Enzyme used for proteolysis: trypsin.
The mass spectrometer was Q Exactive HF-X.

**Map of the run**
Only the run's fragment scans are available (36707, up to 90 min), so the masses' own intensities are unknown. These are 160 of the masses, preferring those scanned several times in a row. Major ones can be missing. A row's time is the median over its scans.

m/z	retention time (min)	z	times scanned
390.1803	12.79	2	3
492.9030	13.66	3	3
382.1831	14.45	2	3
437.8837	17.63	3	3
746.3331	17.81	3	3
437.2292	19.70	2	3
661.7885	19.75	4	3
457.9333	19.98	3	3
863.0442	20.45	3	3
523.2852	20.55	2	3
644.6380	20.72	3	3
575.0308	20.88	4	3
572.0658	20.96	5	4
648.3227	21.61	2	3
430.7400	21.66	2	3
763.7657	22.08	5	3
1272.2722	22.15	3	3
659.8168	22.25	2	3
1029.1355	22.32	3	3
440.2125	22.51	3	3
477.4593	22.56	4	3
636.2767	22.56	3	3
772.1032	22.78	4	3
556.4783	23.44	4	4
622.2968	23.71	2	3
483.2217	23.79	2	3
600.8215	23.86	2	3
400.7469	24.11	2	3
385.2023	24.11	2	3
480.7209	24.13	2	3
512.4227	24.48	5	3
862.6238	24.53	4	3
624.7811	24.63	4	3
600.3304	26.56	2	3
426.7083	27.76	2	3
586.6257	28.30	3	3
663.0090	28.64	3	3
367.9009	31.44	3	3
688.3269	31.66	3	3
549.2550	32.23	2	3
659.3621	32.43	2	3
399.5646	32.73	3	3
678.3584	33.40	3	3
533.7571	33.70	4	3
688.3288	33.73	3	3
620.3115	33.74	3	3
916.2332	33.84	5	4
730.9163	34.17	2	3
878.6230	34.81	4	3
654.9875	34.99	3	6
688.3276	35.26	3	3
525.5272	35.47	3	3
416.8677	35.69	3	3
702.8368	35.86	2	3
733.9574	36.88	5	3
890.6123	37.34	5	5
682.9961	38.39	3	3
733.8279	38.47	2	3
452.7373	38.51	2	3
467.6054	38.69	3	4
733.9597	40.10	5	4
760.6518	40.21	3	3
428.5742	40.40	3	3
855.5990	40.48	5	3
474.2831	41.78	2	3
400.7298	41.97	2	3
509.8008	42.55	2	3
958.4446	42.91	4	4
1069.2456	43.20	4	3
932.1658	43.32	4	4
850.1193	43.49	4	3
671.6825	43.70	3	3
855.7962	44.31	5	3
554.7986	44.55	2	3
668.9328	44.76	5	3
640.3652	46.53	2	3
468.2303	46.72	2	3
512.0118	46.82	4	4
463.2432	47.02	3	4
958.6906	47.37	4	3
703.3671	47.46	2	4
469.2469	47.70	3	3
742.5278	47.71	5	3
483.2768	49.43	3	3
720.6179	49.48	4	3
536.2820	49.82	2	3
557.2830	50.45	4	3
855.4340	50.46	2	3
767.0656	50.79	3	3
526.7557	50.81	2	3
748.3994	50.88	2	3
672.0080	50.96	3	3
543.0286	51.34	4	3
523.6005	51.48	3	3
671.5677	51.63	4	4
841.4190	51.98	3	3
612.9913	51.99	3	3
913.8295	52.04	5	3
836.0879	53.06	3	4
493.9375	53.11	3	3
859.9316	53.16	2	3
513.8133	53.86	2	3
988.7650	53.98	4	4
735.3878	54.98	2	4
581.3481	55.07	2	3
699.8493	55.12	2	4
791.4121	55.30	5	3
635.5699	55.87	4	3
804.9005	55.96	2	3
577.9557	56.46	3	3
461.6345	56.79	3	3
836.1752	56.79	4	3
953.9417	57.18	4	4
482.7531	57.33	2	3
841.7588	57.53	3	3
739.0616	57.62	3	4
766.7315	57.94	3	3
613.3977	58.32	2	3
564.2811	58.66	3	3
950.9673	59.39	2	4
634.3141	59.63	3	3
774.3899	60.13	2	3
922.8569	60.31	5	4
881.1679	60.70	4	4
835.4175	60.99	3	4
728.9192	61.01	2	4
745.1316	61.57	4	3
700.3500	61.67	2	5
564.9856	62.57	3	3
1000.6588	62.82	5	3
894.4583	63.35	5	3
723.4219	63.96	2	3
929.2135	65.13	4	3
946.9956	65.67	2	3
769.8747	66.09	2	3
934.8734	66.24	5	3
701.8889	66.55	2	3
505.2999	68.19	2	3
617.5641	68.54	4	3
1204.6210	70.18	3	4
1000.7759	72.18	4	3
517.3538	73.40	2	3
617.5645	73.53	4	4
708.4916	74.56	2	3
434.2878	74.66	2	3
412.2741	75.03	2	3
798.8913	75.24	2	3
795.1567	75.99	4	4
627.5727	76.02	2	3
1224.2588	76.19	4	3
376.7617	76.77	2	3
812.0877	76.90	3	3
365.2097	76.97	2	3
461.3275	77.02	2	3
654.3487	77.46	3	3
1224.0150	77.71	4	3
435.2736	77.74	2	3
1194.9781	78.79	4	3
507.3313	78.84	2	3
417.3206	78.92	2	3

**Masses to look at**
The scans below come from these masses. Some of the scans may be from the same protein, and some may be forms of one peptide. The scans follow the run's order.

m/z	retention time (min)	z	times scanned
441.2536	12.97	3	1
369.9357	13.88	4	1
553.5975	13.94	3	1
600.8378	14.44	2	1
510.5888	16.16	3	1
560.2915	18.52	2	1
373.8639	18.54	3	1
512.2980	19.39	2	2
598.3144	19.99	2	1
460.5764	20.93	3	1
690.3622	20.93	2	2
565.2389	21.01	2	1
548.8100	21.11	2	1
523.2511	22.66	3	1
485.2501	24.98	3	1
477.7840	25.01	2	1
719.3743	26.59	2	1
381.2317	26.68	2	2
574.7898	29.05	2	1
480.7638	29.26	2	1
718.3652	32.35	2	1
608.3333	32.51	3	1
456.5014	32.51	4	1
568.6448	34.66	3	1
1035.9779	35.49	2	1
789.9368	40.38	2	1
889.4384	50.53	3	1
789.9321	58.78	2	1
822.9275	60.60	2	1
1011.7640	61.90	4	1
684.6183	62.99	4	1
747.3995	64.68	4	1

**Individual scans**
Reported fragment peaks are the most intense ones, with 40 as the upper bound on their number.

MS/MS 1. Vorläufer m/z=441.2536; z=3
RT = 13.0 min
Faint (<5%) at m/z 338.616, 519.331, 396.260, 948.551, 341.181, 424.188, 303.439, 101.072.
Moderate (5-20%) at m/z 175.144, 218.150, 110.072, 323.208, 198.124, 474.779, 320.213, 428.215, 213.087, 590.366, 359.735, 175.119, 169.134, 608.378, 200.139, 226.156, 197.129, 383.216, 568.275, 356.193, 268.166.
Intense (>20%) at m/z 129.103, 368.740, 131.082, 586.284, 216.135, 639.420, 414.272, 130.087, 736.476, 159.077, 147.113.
Match: SASKPDPPKPVAK (0.99)
Fragment matches: y(1)-H2O 129.10 | y(1)-NH3 130.09 | a(2) 131.08 | y(1) 147.11 | b(2) 159.08 | PV-CO internal 169.13 | PV internal 197.13 | SK-H2O internal 198.12 | y(2)-H2O 200.14 | PD internal 213.09 | SK internal 216.14 | y(2) 218.15 | KP internal 226.16 | PVA internal 268.17 | y(6)^2+ 320.21 | PPK internal 323.21 | KPD internal 341.18 | b(4)-H2O 356.19 | y(7)^2+ 368.74 | y(4)-H2O 396.26 | y(4) 414.27 | SKPD internal 428.22 | y(9)^2+ 474.78 | PPKPV internal 519.33 | b(6)-H2O 568.28 | b(6) 586.28 | PPKPVA internal 590.37 | y(6) 639.42 | y(7) 736.48 | y(9) 948.55

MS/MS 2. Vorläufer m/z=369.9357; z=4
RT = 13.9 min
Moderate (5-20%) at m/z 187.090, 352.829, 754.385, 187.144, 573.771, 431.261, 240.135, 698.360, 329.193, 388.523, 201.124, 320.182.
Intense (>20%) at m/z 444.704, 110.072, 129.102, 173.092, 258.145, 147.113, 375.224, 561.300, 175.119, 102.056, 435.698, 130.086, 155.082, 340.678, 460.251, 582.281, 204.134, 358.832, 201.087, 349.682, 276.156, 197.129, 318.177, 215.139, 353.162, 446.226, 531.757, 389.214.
Match: AEITGNHDAHLNGK (0.99)
Fragment matches: Imm-E 102.06 | Imm-H 110.07 | y(1)-H2O 129.10 | y(1)-NH3 130.09 | y(1) 147.11 | a(2) 173.09 | b(2) 201.09 | y(2) 204.13 | y(3) 318.18 | y(6)^2+ 320.18 | y(11)^3+ 388.52 | y(4) 431.26 | y(8)^2+ 446.23 | y(10)^2+ 531.76 | y(11)-NH3^2+ 573.77 | y(11)^2+ 582.28 | y(7) 754.39

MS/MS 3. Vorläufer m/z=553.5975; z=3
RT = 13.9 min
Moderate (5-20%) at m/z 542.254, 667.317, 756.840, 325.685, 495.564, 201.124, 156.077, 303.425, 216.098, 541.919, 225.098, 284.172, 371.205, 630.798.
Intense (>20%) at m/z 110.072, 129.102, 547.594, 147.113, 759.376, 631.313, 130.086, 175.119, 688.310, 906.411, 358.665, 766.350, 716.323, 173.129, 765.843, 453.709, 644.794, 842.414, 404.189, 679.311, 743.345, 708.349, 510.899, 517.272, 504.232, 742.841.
Match: none found

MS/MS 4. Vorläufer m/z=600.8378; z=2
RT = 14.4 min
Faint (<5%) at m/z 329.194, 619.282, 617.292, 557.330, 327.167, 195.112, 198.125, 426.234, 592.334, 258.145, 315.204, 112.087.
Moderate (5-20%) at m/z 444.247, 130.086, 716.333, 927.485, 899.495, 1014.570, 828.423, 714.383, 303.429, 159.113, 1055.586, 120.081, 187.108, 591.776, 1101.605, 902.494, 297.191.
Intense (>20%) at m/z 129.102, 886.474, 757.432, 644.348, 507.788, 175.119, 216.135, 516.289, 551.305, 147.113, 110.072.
Match: VSKELQAAQAR (0.99)
Fragment matches: Imm-R-NH3 112.09 | a(2) 159.11 | y(1) 175.12 | b(2) 187.11 | SK-H2O internal 198.13 | SK internal 216.14 | KE internal 258.15 | b(3)-H2O 297.19 | b(3) 315.20 | b(4)-H2O 426.23 | b(4) 444.25 | y(9)^2+ 507.79 | y(5) 516.29 | y(10)^2+ 551.31 | b(5) 557.33 | y(6) 644.35 | y(7) 757.43 | y(8) 886.47 | y(9) 1014.57 | y(10) 1101.61

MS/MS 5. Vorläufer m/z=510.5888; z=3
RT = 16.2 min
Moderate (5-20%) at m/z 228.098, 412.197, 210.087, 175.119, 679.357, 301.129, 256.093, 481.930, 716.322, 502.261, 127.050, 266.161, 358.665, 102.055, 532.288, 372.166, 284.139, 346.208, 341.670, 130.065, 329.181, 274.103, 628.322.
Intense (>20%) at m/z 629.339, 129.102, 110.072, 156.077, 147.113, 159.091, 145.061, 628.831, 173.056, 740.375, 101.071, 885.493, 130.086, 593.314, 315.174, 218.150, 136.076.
Match: DGTAYHKQPWQAK (0.99)
Fragment matches: Imm-Q 101.07 | Imm-H 110.07 | y(1)-H2O 129.10 | y(1)-NH3 130.09 | Imm-Y 136.08 | a(2) 145.06 | y(1) 147.11 | Imm-W 159.09 | b(2) 173.06 | y(2) 218.15 | b(3)-H2O 256.09 | HK internal 266.16 | b(3) 274.10 | PW internal 284.14 | YH internal 301.13 | y(5)^2+ 315.17 | y(3)-NH3 329.18 | y(3) 346.21 | AYH internal 372.17 | QPW internal 412.20 | y(4) 532.29 | y(9)^2+ 593.31 | y(10)^2+ 628.83 | y(5) 629.34 | y(11)^2+ 679.36 | y(6)-NH3 740.38 | y(7) 885.49

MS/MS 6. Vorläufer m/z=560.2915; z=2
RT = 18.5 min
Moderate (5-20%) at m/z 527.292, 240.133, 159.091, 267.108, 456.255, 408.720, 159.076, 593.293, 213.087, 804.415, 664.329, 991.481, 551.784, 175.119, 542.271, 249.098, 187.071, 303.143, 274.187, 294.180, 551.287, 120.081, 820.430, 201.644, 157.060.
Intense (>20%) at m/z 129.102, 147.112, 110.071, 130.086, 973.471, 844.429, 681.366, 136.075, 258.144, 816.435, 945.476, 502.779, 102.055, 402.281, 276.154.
Match: DALRAPGYEK (0.99)
Fragment matches: Imm-E 102.06 | y(1)-H2O 129.10 | y(1)-NH3 130.09 | Imm-Y 136.08 | y(1) 147.11 | a(2) 159.08 | b(2) 187.07 | y(2)-H2O 258.14 | y(2) 276.15 | b(4) 456.26 | y(9)^2+ 502.78 | b(5) 527.29 | prec-H2O^2+ 551.29 | prec-NH3^2+ 551.78 | y(5) 593.29 | y(6) 664.33 | b(7) 681.37 | a(8) 816.44 | y(7) 820.43 | b(8) 844.43 | a(9) 945.48 | b(9) 973.47

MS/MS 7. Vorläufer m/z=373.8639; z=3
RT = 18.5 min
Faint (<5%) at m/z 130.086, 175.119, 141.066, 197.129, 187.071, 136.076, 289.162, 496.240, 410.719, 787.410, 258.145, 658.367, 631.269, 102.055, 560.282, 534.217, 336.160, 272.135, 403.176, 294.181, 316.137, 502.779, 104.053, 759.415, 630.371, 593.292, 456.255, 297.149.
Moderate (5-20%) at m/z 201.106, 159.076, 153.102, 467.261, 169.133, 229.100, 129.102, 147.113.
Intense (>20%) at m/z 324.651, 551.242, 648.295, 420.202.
The same neutral mass as scan 6, at another charge and at about the same time. Shared peaks include that scan's b(2), b(4), y(1), y(5) and y(9)^2+.
Match: DALRAPGYEK (0.90)
Fragment matches: Imm-E 102.06 | y(1)-H2O 129.10 | y(1)-NH3 130.09 | Imm-Y 136.08 | y(1) 147.11 | a(2) 159.08 | b(2) 187.07 | y(2)-H2O 258.15 | y(5)^2+ 297.15 | y(7)^2+ 410.72 | b(4) 456.26 | y(8)^2+ 467.26 | y(4) 496.24 | y(9)^2+ 502.78 | y(5) 593.29

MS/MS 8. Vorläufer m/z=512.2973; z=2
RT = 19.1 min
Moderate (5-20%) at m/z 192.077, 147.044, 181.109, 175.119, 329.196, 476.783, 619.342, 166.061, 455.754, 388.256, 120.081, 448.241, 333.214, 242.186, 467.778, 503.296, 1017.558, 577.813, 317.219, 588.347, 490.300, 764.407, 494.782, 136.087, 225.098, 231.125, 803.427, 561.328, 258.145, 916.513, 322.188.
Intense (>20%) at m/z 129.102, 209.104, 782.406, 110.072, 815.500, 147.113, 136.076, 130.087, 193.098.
Match: AHSQLVAGIK (0.90)
Fragment matches: Imm-H 110.07 | y(1)-H2O 129.10 | y(1)-NH3 130.09 | y(1) 147.11 | a(2) 181.11 | b(2) 209.10 | HS internal 225.10 | y(2)-H2O 242.19 | y(3) 317.22 | y(4) 388.26 | y(9)-H2O^2+ 467.78 | y(9)^2+ 476.78 | prec-H2O^2+ 503.30 | b(8) 764.41 | y(8) 815.50

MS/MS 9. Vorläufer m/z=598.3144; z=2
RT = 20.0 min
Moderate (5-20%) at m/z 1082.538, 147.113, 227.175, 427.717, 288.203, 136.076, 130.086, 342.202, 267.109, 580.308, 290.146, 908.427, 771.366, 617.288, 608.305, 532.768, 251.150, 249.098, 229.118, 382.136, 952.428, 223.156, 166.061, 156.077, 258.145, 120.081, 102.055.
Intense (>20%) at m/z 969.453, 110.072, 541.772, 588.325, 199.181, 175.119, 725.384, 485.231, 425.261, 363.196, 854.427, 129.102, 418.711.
Match: ILDEHYHIR (0.99)
Fragment matches: Imm-E 102.06 | Imm-H 110.07 | Imm-Y 136.08 | y(1) 175.12 | a(2) 199.18 | HI-CO internal 223.16 | b(2) 227.18 | LD internal 229.12 | EH-H2O internal 249.10 | HI internal 251.15 | EH internal 267.11 | y(2) 288.20 | b(3) 342.20 | y(5)^2+ 363.20 | DEH internal 382.14 | y(6)-H2O^2+ 418.71 | y(3) 425.26 | y(6)^2+ 427.72 | y(7)^2+ 485.23 | y(8)-H2O^2+ 532.77 | y(8)^2+ 541.77 | a(5) 580.31 | y(4) 588.33 | b(5) 608.31 | y(5) 725.38 | b(6) 771.37 | y(6) 854.43 | b(7) 908.43 | y(7)-NH3 952.43 | y(7) 969.45 | y(8) 1082.54

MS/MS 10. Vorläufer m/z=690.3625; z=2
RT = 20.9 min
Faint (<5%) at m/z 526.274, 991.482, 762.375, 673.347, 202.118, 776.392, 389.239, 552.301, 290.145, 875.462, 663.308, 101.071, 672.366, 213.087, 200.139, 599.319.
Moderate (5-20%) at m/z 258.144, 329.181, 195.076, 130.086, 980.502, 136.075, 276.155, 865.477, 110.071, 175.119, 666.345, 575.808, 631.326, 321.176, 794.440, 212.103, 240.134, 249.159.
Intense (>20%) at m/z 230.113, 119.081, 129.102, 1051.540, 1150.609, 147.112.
Match: TQVADAKNYIEK (0.99)
Fragment matches: Imm-Q 101.07 | y(1)-H2O 129.10 | y(1)-NH3 130.09 | Imm-Y 136.08 | y(1) 147.11 | AK internal 200.14 | a(2) 202.12 | b(2)-H2O 212.10 | b(2)-NH3 213.09 | b(2) 230.11 | y(2)-H2O 258.14 | y(2) 276.16 | b(3) 329.18 | y(3) 389.24 | y(9)^2+ 526.27 | y(4) 552.30 | y(10)^2+ 575.81 | y(11)-NH3^2+ 631.33 | y(5) 666.35 | y(6) 794.44 | y(7) 865.48 | y(8) 980.50 | b(9) 991.48 | y(9) 1051.54 | y(10) 1150.61

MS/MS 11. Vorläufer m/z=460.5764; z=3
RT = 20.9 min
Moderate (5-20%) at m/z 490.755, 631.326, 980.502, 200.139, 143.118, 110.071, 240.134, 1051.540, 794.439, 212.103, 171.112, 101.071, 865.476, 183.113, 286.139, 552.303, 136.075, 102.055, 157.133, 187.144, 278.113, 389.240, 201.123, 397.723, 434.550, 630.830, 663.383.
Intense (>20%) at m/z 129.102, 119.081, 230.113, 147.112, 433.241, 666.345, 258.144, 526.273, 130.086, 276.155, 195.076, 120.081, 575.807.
The same neutral mass as scan 10, at another charge and at about the same time. Shared peaks include that scan's y(4), y(5), y(6), y(7), y(8), y(9), y(9)^2+ and y(10)^2+.
Match: TQVADAKNYIEK (0.99)
Fragment matches: Imm-Q 101.07 | Imm-E 102.06 | y(1)-H2O 129.10 | y(1)-NH3 130.09 | Imm-Y 136.08 | VA-CO internal 143.12 | y(1) 147.11 | VA internal 171.11 | AK internal 200.14 | b(2)-H2O 212.10 | b(2) 230.11 | y(2)-H2O 258.14 | y(2) 276.16 | NY internal 278.11 | VAD internal 286.14 | y(3) 389.24 | y(6)^2+ 397.72 | y(7)^2+ 433.24 | y(8)^2+ 490.76 | y(9)^2+ 526.27 | y(4) 552.30 | y(10)^2+ 575.81 | y(11)-H2O^2+ 630.83 | y(11)-NH3^2+ 631.33 | y(5) 666.35 | y(6) 794.44 | y(7) 865.48 | y(8) 980.50 | y(9) 1051.54

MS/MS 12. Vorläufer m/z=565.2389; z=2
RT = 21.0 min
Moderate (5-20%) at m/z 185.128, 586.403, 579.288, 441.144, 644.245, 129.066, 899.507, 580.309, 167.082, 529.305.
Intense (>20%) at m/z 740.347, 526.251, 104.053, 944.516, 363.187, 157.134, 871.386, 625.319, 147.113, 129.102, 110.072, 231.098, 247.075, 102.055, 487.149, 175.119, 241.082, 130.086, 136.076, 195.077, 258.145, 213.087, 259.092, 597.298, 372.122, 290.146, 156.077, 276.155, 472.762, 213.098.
Match: EEMDVYSEK (0.99)
Fragment matches: a(1) 102.06 | Imm-M 104.05 | y(1)-H2O 129.10 | y(1)-NH3 130.09 | Imm-Y 136.08 | y(1) 147.11 | a(2) 231.10 | b(2)-H2O 241.08 | MD internal 247.08 | y(2)-H2O 258.15 | b(2) 259.09 | y(2) 276.16 | y(3) 363.19 | b(3)-H2O 372.12 | b(4)-H2O 487.15 | y(4) 526.25 | y(5) 625.32 | y(6) 740.35 | y(7) 871.39

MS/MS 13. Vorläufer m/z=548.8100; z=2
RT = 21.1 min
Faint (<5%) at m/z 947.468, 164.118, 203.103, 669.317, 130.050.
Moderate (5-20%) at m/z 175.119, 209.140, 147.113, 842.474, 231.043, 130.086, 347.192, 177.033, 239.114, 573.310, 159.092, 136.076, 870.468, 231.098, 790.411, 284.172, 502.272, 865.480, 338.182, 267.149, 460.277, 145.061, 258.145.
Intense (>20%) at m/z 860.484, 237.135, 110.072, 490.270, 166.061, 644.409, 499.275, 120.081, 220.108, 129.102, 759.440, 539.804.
Match: VHTDGVLTVR (0.99)
Fragment matches: Imm-H 110.07 | y(1) 175.12 | a(2) 209.14 | b(2) 237.14 | HT internal 239.11 | b(3) 338.18 | y(9)-H2O^2+ 490.27 | y(9)^2+ 499.28 | prec-H2O^2+ 539.80 | y(6) 644.41 | y(7) 759.44 | y(8)-H2O 842.47 | y(8) 860.48

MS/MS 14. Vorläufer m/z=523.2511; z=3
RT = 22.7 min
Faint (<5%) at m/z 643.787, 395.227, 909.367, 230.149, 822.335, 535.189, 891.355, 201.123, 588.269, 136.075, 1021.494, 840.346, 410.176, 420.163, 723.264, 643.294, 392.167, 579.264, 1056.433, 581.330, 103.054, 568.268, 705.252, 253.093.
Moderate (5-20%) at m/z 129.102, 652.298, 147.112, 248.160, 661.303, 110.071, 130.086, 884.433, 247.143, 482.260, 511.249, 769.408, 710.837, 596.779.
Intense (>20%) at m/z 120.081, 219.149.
Match: FVEGNHDSTVSFTK (0.99)
Fragment matches: Imm-H 110.07 | Imm-F 120.08 | y(1)-H2O 129.10 | y(1)-NH3 130.09 | y(1) 147.11 | TV internal 201.12 | a(2) 219.15 | y(2)-H2O 230.15 | b(2) 247.14 | y(2) 248.16 | HD internal 253.09 | y(3) 395.23 | y(4) 482.26 | y(9)^2+ 511.25 | y(10)^2+ 568.27 | y(5) 581.33 | y(11)-NH3^2+ 588.27 | y(11)^2+ 596.78 | y(12)-H2O^2+ 652.30 | y(12)^2+ 661.30 | y(13)^2+ 710.84 | y(7) 769.41 | y(8) 884.43 | y(9) 1021.49

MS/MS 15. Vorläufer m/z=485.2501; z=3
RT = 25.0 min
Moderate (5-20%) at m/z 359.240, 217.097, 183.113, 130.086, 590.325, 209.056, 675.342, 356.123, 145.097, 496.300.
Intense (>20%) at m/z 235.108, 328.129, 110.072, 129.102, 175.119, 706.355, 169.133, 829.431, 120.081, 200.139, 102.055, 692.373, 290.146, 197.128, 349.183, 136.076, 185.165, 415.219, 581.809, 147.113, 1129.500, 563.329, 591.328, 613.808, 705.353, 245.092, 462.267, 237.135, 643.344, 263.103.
Match: NLM[Oxidation]LHHEFLQR (0.99)
Fragment matches: Imm-E 102.06 | Imm-H 110.07 | Imm-F 120.08 | y(1) 175.12 | a(2) 200.14 | y(6)^2+ 415.22 | y(4) 563.33 | y(9)-CH4SO^2+ 581.81 | y(9)^2+ 613.81 | y(5)-NH3 675.34 | y(5) 692.37 | y(6) 829.43

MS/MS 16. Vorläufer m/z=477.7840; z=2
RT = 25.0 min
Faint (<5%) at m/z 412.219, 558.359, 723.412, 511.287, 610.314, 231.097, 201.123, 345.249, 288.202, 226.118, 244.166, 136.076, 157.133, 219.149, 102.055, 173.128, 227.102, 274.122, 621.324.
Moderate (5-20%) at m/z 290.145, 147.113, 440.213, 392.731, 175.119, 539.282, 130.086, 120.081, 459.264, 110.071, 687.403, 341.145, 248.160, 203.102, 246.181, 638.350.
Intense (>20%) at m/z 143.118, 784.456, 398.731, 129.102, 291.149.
Match: [Carbamidomethyl]-LPENVVVK (0.90)
Fragment matches: Imm-E 102.06 | y(1)-H2O 129.10 | y(1)-NH3 130.09 | a(1) 143.12 | y(1) 147.11 | PE internal 227.10 | y(2) 246.18 | PEN internal 341.15 | y(3) 345.25 | y(7)^2+ 392.73 | PENV internal 440.21 | PENVV internal 539.28 | y(5) 558.36 | b(5) 610.31 | PENVVV internal 638.35 | y(6) 687.40 | y(7) 784.46

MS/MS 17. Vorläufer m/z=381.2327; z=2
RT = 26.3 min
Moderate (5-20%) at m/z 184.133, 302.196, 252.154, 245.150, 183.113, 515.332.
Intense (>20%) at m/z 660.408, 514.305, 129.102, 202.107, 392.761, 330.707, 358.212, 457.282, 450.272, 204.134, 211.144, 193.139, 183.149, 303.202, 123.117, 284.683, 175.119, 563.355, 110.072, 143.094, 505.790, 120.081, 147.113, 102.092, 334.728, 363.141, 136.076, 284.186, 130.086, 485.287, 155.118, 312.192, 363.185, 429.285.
Match: TPLGVFK (0.95)
Fragment matches: Imm-F 120.08 | y(1)-H2O 129.10 | y(1)-NH3 130.09 | y(1) 147.11 | b(3) 312.19 | y(6)^2+ 330.71 | y(4) 450.27 | PLGVF internal 514.31 | y(5) 563.36 | y(6) 660.41

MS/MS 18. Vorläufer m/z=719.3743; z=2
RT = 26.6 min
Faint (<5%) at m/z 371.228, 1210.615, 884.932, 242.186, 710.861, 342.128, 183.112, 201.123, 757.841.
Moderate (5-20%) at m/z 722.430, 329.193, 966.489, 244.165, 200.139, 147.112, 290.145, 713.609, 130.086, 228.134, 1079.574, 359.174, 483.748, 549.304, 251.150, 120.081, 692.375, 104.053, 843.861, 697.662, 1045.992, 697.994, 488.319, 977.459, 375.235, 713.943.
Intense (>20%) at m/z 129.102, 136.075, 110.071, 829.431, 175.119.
Against scan 15, this peptide measures about 15.99 Da lighter. Recurring here: that scan's y(1), y(5) and y(6).
Match: NLMLHHEFLQR (0.99)
Fragment matches: Imm-M 104.05 | Imm-H 110.07 | Imm-F 120.08 | y(1) 175.12 | a(2) 200.14 | b(2) 228.13 | b(3) 359.17 | y(7)^2+ 483.75 | y(5) 692.38 | prec-NH3^2+ 710.86 | y(6) 829.43 | y(7) 966.49 | y(8) 1079.57 | y(9) 1210.62

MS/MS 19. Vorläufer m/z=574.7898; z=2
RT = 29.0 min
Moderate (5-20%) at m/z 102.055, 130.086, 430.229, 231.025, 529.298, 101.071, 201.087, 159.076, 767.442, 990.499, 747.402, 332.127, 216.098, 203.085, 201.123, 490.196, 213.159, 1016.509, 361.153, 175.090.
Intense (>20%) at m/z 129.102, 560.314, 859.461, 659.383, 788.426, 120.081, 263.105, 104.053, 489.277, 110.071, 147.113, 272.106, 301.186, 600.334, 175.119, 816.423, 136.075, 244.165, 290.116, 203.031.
Match: ASMAEVAGGLSR (0.99)
Fragment matches: Imm-E 102.06 | Imm-M 104.05 | b(2) 159.08 | MA-CO internal 175.09 | y(1) 175.12 | AE internal 201.09 | LS internal 201.12 | MA internal 203.09 | b(3)-H2O 272.11 | b(3) 290.12 | MAE internal 332.13 | b(4) 361.15 | y(5) 489.28 | b(5) 490.20 | y(6) 560.31 | y(7) 659.38 | y(8) 788.43 | y(9) 859.46 | y(10) 990.50

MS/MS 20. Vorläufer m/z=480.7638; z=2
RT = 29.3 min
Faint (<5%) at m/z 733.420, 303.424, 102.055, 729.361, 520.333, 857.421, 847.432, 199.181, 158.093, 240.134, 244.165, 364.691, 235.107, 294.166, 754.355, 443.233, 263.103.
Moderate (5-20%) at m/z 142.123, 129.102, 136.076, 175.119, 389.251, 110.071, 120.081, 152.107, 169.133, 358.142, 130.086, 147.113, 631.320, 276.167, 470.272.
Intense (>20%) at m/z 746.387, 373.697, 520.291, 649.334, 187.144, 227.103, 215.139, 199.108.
Match: LTPEMLTR (0.99)
Fragment matches: Imm-E 102.06 | y(1)-NH3 158.09 | y(1) 175.12 | a(2) 187.14 | TP internal 199.11 | b(2) 215.14 | PE internal 227.10 | y(2) 276.17 | PEM internal 358.14 | y(6)-H2O^2+ 364.69 | y(6)^2+ 373.70 | y(3) 389.25 | y(4) 520.29 | y(5)-H2O 631.32 | y(5) 649.33 | y(6)-NH3 729.36 | y(6) 746.39 | y(7) 847.43

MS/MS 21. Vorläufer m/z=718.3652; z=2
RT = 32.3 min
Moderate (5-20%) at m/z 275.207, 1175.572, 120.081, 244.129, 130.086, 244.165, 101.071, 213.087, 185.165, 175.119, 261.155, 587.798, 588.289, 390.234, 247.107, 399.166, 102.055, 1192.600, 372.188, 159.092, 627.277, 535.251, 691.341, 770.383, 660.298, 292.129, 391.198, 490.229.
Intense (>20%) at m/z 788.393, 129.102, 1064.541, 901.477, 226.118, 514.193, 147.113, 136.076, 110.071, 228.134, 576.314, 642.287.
Match: GSVQYLPDWDKK (0.99)
Fragment matches: Imm-Q 101.07 | y(1)-H2O 129.10 | y(1)-NH3 130.09 | Imm-Y 136.08 | y(1) 147.11 | Imm-W 159.09 | PD internal 213.09 | b(3)-H2O 226.12 | VQ internal 228.13 | b(3) 244.13 | y(2) 275.21 | QY internal 292.13 | b(4) 372.19 | y(3) 390.23 | VQY internal 391.20 | PDW internal 399.17 | PDWD internal 514.19 | b(5) 535.25 | y(4) 576.31 | y(9)-H2O^2+ 587.80 | y(9)-NH3^2+ 588.29 | PDWDK internal 642.29 | y(5) 691.34 | y(6)-H2O 770.38 | y(6) 788.39 | y(7) 901.48 | y(8) 1064.54 | y(9)-NH3 1175.57 | y(9) 1192.60

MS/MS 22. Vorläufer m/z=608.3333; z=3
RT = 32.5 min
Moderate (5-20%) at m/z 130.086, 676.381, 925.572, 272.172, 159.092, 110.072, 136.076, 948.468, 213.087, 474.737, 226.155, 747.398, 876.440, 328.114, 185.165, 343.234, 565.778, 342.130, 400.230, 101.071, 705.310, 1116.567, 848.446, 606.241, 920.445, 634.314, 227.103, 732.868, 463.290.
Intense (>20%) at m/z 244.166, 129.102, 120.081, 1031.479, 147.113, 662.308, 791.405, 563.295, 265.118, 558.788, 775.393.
Match: FDQHQNKPEILNLVK (0.60); else anything else (0.40)
Fragment matches: Imm-Q 101.07 | Imm-H 110.07 | Imm-F 120.08 | y(1)-H2O 129.10 | y(1)-NH3 130.09 | y(1) 147.11 | y(8)^2+ 463.29 | b(12)^2+ 732.87 | y(8) 925.57

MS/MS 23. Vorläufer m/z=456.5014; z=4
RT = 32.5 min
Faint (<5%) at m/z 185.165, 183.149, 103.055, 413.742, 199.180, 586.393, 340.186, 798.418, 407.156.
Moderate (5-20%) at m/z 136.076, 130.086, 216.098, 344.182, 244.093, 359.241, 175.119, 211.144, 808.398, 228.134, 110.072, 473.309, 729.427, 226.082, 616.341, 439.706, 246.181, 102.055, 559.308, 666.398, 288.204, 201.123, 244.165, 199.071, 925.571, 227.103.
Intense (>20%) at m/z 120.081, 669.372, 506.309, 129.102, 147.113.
Match: FDQHQNKPEILNLVK (0.90)
Fragment matches: Imm-E 102.06 | Imm-H 110.07 | Imm-F 120.08 | y(1)-H2O 129.10 | y(1)-NH3 130.09 | y(1) 147.11 | y(2) 246.18 | PEI internal 340.19 | y(4) 473.31 | y(14)^3+ 559.31 | y(5) 586.39 | y(8) 925.57

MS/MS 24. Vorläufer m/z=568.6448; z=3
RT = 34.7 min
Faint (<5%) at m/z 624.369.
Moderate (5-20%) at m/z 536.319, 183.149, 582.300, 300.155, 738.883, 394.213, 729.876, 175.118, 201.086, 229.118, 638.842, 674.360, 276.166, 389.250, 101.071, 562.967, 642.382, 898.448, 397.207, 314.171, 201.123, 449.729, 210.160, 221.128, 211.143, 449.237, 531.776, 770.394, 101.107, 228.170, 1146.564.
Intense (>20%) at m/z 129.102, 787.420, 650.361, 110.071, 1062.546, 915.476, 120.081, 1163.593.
Match: KVEALTFQHNFLTR (0.99)
Fragment matches: Imm-Q 101.07 | a(1) 101.11 | Imm-H 110.07 | Imm-F 120.08 | y(1) 175.12 | EA internal 201.09 | VE-CO internal 201.12 | b(2)-H2O 210.16 | b(2)-NH3 211.14 | b(2) 228.17 | VE internal 229.12 | y(2) 276.17 | VEA internal 300.16 | EAL internal 314.17 | y(3) 389.25 | y(6)^2+ 394.21 | y(7)-H2O^2+ 449.24 | y(7)-NH3^2+ 449.73 | y(8)^2+ 531.78 | y(4) 536.32 | prec-NH3^3+ 562.97 | y(9)^2+ 582.30 | b(6)-H2O 624.37 | y(10)^2+ 638.84 | b(6) 642.38 | y(5) 650.36 | y(11)^2+ 674.36 | y(12)-H2O^2+ 729.88 | y(12)^2+ 738.88 | y(6)-NH3 770.39 | y(6) 787.42 | y(7)-NH3 898.45 | y(7) 915.48 | y(8) 1062.55 | y(9)-NH3 1146.56 | y(9) 1163.59

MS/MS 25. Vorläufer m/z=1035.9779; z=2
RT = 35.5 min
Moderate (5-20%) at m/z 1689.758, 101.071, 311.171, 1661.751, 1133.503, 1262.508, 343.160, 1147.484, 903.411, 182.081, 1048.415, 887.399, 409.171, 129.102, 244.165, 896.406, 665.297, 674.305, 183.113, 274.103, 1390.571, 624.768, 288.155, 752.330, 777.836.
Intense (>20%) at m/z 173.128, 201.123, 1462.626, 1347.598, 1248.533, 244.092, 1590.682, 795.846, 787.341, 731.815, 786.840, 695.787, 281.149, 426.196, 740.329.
Match: SISGESGERTEDVDQVTVY (0.99)
Fragment matches: Imm-Q 101.07 | a(2) 173.13 | y(1) 182.08 | b(2)-H2O 183.11 | b(2) 201.12 | DQ internal 244.09 | SGE internal 274.10 | y(2) 281.15 | b(3) 288.16 | VDQ internal 343.16 | b(12)^2+ 624.77 | b(13)-H2O^2+ 665.30 | b(13)^2+ 674.31 | b(14)^2+ 731.82 | b(15)-H2O^2+ 786.84 | b(15)-H2O^2+ 13C 787.34 | b(15)^2+ 795.85 | b(17)-NH3^2+ 887.40 | b(9) 903.41 | b(11) 1133.50 | b(12) 1248.53 | b(13) 1347.60 | b(14) 1462.63 | b(15) 1590.68 | a(16) 1661.75 | b(16) 1689.76

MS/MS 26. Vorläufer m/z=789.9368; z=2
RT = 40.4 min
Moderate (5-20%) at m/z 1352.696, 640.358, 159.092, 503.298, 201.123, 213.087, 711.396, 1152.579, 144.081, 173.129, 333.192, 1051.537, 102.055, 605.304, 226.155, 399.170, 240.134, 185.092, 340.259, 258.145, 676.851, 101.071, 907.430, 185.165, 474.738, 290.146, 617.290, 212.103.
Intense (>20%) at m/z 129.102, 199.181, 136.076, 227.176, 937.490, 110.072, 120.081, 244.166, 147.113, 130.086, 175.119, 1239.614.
Match: LILSTNPEAHGLWK (0.99)
Fragment matches: Imm-E 102.06 | Imm-H 110.07 | y(1)-H2O 129.10 | y(1)-NH3 130.09 | y(1) 147.11 | Imm-W 159.09 | LS-CO internal 173.13 | a(2) 199.18 | LS internal 201.12 | NP internal 212.10 | b(2) 227.18 | y(2) 333.19 | b(3) 340.26 | y(4) 503.30 | PEAHGL internal 605.30 | y(5) 640.36 | y(12)^2+ 676.85 | y(6) 711.40 | y(8) 937.49 | y(9) 1051.54 | y(10) 1152.58 | y(11) 1239.61 | y(12) 1352.70

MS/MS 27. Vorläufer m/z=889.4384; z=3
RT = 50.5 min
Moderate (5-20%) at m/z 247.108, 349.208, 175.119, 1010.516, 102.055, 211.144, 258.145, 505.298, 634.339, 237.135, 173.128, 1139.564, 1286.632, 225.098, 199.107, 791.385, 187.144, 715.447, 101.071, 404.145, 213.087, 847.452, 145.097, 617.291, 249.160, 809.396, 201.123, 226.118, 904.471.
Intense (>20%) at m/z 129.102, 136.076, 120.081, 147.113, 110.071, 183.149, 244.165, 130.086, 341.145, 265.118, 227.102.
Match: HVWVGETINGGTQFEYNVEGVTTK with an M+1 precursor (0.80); else HVWVGETIN[Deamidated]GGTQFEYNVEGVTTK (0.05)
Deamidation and a 13C precursor both add about 1 Da.
Fragment matches, assuming the first: Imm-Q 101.07 | Imm-E 102.06 | Imm-H 110.07 | Imm-F 120.08 | y(1)-H2O 129.10 | y(1)-NH3 130.09 | Imm-Y 136.08 | y(1) 147.11 | VT-CO internal 173.13 | VT internal 201.12 | b(2) 237.14 | GVT internal 258.15 | y(3) 349.21 | y(5) 505.30 | y(6) 634.34 | b(7)-H2O 791.39 | b(7) 809.40 | y(8) 847.45 | b(8)-H2O 904.47 | y(9) 1010.52 | y(10) 1139.56 | y(11) 1286.63

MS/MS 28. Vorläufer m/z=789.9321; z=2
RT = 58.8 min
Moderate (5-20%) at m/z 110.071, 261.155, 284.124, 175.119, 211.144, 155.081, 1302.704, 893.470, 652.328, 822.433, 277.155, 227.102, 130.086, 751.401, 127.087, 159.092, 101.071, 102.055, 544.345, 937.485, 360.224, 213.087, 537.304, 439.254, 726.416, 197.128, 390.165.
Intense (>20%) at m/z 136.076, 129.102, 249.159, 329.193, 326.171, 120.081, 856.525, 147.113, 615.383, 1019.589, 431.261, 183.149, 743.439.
Match: YLGPEYLQAIANVK (0.99)
Fragment matches: Imm-Q 101.07 | Imm-E 102.06 | GP-CO internal 127.09 | y(1)-H2O 129.10 | y(1)-NH3 130.09 | Imm-Y 136.08 | y(1) 147.11 | GP internal 155.08 | PE internal 227.10 | a(2) 249.16 | b(2) 277.16 | GPE internal 284.12 | y(3) 360.22 | PEY internal 390.17 | y(4) 431.26 | y(5) 544.35 | y(6) 615.38 | y(7)-NH3 726.42 | y(7) 743.44 | y(8) 856.53 | y(9) 1019.59 | y(12) 1302.70

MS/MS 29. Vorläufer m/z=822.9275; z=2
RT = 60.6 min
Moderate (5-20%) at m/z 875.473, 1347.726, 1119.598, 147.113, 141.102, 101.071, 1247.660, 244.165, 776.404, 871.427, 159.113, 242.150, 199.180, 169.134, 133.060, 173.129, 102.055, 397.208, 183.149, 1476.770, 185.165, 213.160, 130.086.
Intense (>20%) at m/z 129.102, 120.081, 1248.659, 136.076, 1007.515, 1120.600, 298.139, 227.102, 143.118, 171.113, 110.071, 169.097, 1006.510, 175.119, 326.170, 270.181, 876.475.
Match: APEVQ[Deamidated]LMVQSSWLR (0.95)
Fragment matches: Imm-Q 101.07 | Imm-E 102.06 | a(2) 141.10 | b(2) 169.10 | y(1) 175.12 | b(3) 298.14 | PEV internal 326.17 | b(4) 397.21 | y(6) 776.40 | y(7) 875.47 | y(8) 1006.51 | y(9) 1119.60

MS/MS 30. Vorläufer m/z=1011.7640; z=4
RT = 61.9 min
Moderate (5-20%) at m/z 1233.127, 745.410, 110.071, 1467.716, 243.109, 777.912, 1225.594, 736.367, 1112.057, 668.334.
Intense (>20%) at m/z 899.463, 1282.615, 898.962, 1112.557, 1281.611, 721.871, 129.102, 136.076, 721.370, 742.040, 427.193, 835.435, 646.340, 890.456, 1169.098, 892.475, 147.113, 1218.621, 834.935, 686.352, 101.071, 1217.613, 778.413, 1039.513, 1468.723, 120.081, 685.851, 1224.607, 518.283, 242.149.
Match: EIHHSFQHLLQALNQPSNQLQLSVGNAM[Oxidation]FVQEELK (0.90)
Fragment matches: Imm-Q 101.07 | Imm-H 110.07 | Imm-F 120.08 | y(1)-H2O 129.10 | y(1) 147.11 | LQ internal 242.15 | NQ internal 243.11 | NQPS internal 427.19 | y(4) 518.28 | y(5) 646.34 | PSNQLQ internal 668.33 | b(11)^2+ 685.85 | b(11)^2+ 13C 686.35 | b(12)^2+ 721.37 | b(12)^2+ 13C 721.87 | y(6) 745.41 | b(13)^2+ 777.91 | b(13)^2+ 13C 778.41 | b(14)^2+ 834.94 | b(14)^2+ 13C 835.44 | b(15)-NH3^2+ 890.46 | y(7) 892.48 | b(15)^2+ 898.96 | b(15)^2+ 13C 899.46 | y(8) 1039.51 | b(19)^2+ 1112.06 | y(11)-CH4SO 1217.61 | y(11)-CH4SO 13C 1218.62 | y(11) 1281.61 | y(11) 13C 1282.62 | y(13) 1467.72 | y(13) 13C 1468.72

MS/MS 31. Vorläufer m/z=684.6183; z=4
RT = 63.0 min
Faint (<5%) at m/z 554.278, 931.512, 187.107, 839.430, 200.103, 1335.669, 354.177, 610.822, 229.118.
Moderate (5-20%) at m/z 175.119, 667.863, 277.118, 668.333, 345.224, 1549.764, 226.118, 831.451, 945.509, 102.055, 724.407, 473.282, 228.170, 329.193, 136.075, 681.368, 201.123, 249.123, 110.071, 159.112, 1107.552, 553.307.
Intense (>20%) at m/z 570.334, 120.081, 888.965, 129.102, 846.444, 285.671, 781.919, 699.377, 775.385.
Match: VKPQQLVQHFEIDVDIFEPQGIR (0.98)
Fragment matches: Imm-E 102.06 | Imm-H 110.07 | Imm-F 120.08 | y(1) 175.12 | ID-CO internal 201.12 | PQ internal 226.12 | b(2) 228.17 | ID internal 229.12 | FE-CO internal 249.12 | FE internal 277.12 | y(5)^2+ 285.67 | y(3) 345.22 | PQQ internal 354.18 | y(4) 473.28 | y(5)-NH3 553.31 | y(5) 570.33 | b(11)^2+ 667.86 | y(6)-H2O 681.37 | y(6) 699.38 | b(12)^2+ 724.41 | b(13)^2+ 781.92 | b(14)^2+ 831.45 | y(14)^2+ 839.43 | y(7) 846.44 | b(15)^2+ 888.97 | b(16)^2+ 945.51

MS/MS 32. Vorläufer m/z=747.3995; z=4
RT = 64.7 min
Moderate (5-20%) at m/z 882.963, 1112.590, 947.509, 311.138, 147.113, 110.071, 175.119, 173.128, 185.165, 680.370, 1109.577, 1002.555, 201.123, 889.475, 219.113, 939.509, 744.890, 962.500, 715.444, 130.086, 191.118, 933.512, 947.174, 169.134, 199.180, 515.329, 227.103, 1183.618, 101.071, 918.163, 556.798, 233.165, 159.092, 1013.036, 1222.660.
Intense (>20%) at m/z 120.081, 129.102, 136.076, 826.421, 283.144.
Match: FSVDRPFLFLIYEHRTSC[Carbamidomethyl]LLFLGR (0.90)
Fragment matches: Imm-H 110.07 | Imm-F 120.08 | Imm-Y 136.08 | y(1) 175.12 | y(11)^2+ 680.37 | y(12)^2+ 744.89 | y(13)^2+ 826.42 | b(14)^2+ 882.96 | y(22)^3+ 918.16 | y(15)^2+ 939.51 | y(23)^3+ 947.17 | y(8)-H2O 947.51 | b(8) 962.50 | y(16)^2+ 1013.04 | b(9) 1109.58 | b(10) 1222.66

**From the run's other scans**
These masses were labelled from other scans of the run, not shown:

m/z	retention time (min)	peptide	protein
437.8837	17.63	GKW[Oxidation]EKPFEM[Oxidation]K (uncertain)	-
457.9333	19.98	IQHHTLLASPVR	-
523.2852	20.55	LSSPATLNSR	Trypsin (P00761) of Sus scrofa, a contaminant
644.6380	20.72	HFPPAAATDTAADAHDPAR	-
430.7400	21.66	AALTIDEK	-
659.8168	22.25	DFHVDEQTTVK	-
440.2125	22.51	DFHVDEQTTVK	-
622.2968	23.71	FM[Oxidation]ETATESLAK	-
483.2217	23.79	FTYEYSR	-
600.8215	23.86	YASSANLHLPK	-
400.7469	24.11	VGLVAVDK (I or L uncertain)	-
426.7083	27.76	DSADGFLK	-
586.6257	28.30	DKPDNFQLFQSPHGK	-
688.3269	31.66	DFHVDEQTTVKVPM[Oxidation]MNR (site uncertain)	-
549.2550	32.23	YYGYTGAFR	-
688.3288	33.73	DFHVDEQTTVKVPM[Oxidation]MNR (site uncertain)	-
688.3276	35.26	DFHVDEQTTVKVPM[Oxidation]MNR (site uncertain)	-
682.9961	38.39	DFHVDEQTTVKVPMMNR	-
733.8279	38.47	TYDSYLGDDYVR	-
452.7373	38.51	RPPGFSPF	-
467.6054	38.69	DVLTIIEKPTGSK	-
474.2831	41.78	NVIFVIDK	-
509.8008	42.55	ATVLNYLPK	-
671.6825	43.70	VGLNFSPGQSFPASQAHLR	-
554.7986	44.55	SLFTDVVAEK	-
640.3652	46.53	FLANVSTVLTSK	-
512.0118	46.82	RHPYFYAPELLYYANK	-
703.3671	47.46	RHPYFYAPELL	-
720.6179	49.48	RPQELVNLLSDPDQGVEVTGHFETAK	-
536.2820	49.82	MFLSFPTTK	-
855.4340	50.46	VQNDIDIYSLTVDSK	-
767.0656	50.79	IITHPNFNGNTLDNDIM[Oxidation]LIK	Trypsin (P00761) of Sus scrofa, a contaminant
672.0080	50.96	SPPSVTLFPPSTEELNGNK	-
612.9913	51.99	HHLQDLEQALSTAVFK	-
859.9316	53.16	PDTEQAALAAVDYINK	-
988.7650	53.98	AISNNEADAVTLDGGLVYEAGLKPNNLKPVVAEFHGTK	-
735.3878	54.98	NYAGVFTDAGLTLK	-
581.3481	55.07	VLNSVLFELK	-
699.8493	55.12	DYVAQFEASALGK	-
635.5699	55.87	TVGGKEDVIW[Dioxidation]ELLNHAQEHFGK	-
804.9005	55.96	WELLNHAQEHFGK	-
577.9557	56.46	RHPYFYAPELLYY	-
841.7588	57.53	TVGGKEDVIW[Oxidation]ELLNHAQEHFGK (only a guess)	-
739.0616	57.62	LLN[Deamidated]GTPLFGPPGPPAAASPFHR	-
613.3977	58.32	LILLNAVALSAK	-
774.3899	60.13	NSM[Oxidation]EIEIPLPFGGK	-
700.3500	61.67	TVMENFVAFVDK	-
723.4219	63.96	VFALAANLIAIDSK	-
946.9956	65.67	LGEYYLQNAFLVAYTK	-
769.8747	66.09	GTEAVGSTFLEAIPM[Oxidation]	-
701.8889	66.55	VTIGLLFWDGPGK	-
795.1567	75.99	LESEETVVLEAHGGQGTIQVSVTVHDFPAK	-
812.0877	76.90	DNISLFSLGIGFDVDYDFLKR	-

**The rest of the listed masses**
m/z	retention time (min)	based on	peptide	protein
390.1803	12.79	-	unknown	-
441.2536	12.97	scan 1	SASKPDPPKPVAK	-
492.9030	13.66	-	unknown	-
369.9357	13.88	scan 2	AEITGNHDAHLNGK	-
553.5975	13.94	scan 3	unknown	-
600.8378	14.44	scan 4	VSKELQAAQAR	-
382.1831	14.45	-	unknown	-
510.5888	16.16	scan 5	DGTAYHKQPWQAK	-
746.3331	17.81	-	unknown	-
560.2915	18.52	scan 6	DALRAPGYEK	-
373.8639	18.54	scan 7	DALRAPGYEK	-
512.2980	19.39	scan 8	AHSQLVAGIK	-
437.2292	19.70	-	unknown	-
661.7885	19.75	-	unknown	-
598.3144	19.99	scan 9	ILDEHYHIR	-
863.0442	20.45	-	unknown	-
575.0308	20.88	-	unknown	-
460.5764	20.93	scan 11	TQVADAKNYIEK	-
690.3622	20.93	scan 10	TQVADAKNYIEK	-
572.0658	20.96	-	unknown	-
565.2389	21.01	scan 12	EEMDVYSEK	-
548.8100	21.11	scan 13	VHTDGVLTVR	-
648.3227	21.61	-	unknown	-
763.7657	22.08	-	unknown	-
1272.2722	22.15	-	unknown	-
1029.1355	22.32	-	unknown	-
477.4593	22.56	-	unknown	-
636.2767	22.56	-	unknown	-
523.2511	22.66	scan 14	FVEGNHDSTVSFTK	-
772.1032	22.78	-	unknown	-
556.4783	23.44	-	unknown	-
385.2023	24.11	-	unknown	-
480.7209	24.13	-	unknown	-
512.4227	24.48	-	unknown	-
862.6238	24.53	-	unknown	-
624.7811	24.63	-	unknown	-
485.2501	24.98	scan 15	NLM[Oxidation]LHHEFLQR	-
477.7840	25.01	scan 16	[Carbamidomethyl]-LPENVVVK	-
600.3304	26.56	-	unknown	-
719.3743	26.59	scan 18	NLMLHHEFLQR	-
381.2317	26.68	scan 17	TPLGVFK	-
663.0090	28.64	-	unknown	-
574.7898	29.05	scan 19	ASMAEVAGGLSR	-
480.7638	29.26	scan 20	LTPEMLTR	-
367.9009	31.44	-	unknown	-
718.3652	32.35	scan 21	GSVQYLPDWDKK	-
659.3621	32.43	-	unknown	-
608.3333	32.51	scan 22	FDQHQNKPEILNLVK (uncertain)	-
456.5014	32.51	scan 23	FDQHQNKPEILNLVK	-
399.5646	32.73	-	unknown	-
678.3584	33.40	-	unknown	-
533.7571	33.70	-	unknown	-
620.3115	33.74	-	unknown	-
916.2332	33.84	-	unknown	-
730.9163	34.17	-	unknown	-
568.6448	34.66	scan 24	KVEALTFQHNFLTR	-
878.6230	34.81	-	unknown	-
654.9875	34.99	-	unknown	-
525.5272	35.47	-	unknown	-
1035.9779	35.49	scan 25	SISGESGERTEDVDQVTVY	-
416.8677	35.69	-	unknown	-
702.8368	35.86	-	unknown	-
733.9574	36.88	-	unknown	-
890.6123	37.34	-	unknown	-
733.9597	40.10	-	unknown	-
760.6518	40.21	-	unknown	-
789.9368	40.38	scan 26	LILSTNPEAHGLWK	-
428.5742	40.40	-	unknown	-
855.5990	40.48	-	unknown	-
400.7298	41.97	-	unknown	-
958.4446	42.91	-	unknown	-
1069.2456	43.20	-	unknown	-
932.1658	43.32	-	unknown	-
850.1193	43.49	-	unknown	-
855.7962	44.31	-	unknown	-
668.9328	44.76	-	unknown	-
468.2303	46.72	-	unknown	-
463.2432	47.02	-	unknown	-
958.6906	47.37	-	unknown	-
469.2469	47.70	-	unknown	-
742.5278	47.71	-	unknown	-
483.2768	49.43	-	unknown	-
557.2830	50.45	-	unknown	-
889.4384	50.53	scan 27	HVWVGETINGGTQFEYNVEGVTTK with an M+1 precursor (uncertain)	-
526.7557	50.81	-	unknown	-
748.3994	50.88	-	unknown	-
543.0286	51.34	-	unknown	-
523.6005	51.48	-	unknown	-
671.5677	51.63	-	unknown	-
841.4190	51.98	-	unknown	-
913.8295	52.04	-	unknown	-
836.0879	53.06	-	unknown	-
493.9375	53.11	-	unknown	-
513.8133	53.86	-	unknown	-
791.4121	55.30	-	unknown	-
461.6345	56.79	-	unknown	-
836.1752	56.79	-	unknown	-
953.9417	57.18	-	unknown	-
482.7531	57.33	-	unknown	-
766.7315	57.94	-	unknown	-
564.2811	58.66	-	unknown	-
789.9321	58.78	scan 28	YLGPEYLQAIANVK	-
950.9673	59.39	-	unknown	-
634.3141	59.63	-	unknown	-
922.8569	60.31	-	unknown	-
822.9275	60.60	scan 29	APEVQ[Deamidated]LMVQSSWLR	-
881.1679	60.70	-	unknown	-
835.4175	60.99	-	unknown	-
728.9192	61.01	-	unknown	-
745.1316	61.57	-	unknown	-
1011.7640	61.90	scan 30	EIHHSFQHLLQALNQPSNQLQLSVGNAM[Oxidation]FVQEELK	-
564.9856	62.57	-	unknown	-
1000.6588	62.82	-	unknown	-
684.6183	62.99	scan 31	VKPQQLVQHFEIDVDIFEPQGIR	-
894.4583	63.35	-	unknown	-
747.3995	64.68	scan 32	FSVDRPFLFLIYEHRTSC[Carbamidomethyl]LLFLGR	-
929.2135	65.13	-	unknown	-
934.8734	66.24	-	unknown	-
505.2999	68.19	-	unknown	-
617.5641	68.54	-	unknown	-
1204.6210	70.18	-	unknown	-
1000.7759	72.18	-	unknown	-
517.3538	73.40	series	probably an ethoxylated polymer, one of a series with steps of C2H4O	-
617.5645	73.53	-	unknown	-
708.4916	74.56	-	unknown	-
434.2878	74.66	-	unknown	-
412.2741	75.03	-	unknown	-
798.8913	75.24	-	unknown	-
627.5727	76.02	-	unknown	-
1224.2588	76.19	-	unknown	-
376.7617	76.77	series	probably an ethoxylated polymer, one of a series with steps of C2H4O	-
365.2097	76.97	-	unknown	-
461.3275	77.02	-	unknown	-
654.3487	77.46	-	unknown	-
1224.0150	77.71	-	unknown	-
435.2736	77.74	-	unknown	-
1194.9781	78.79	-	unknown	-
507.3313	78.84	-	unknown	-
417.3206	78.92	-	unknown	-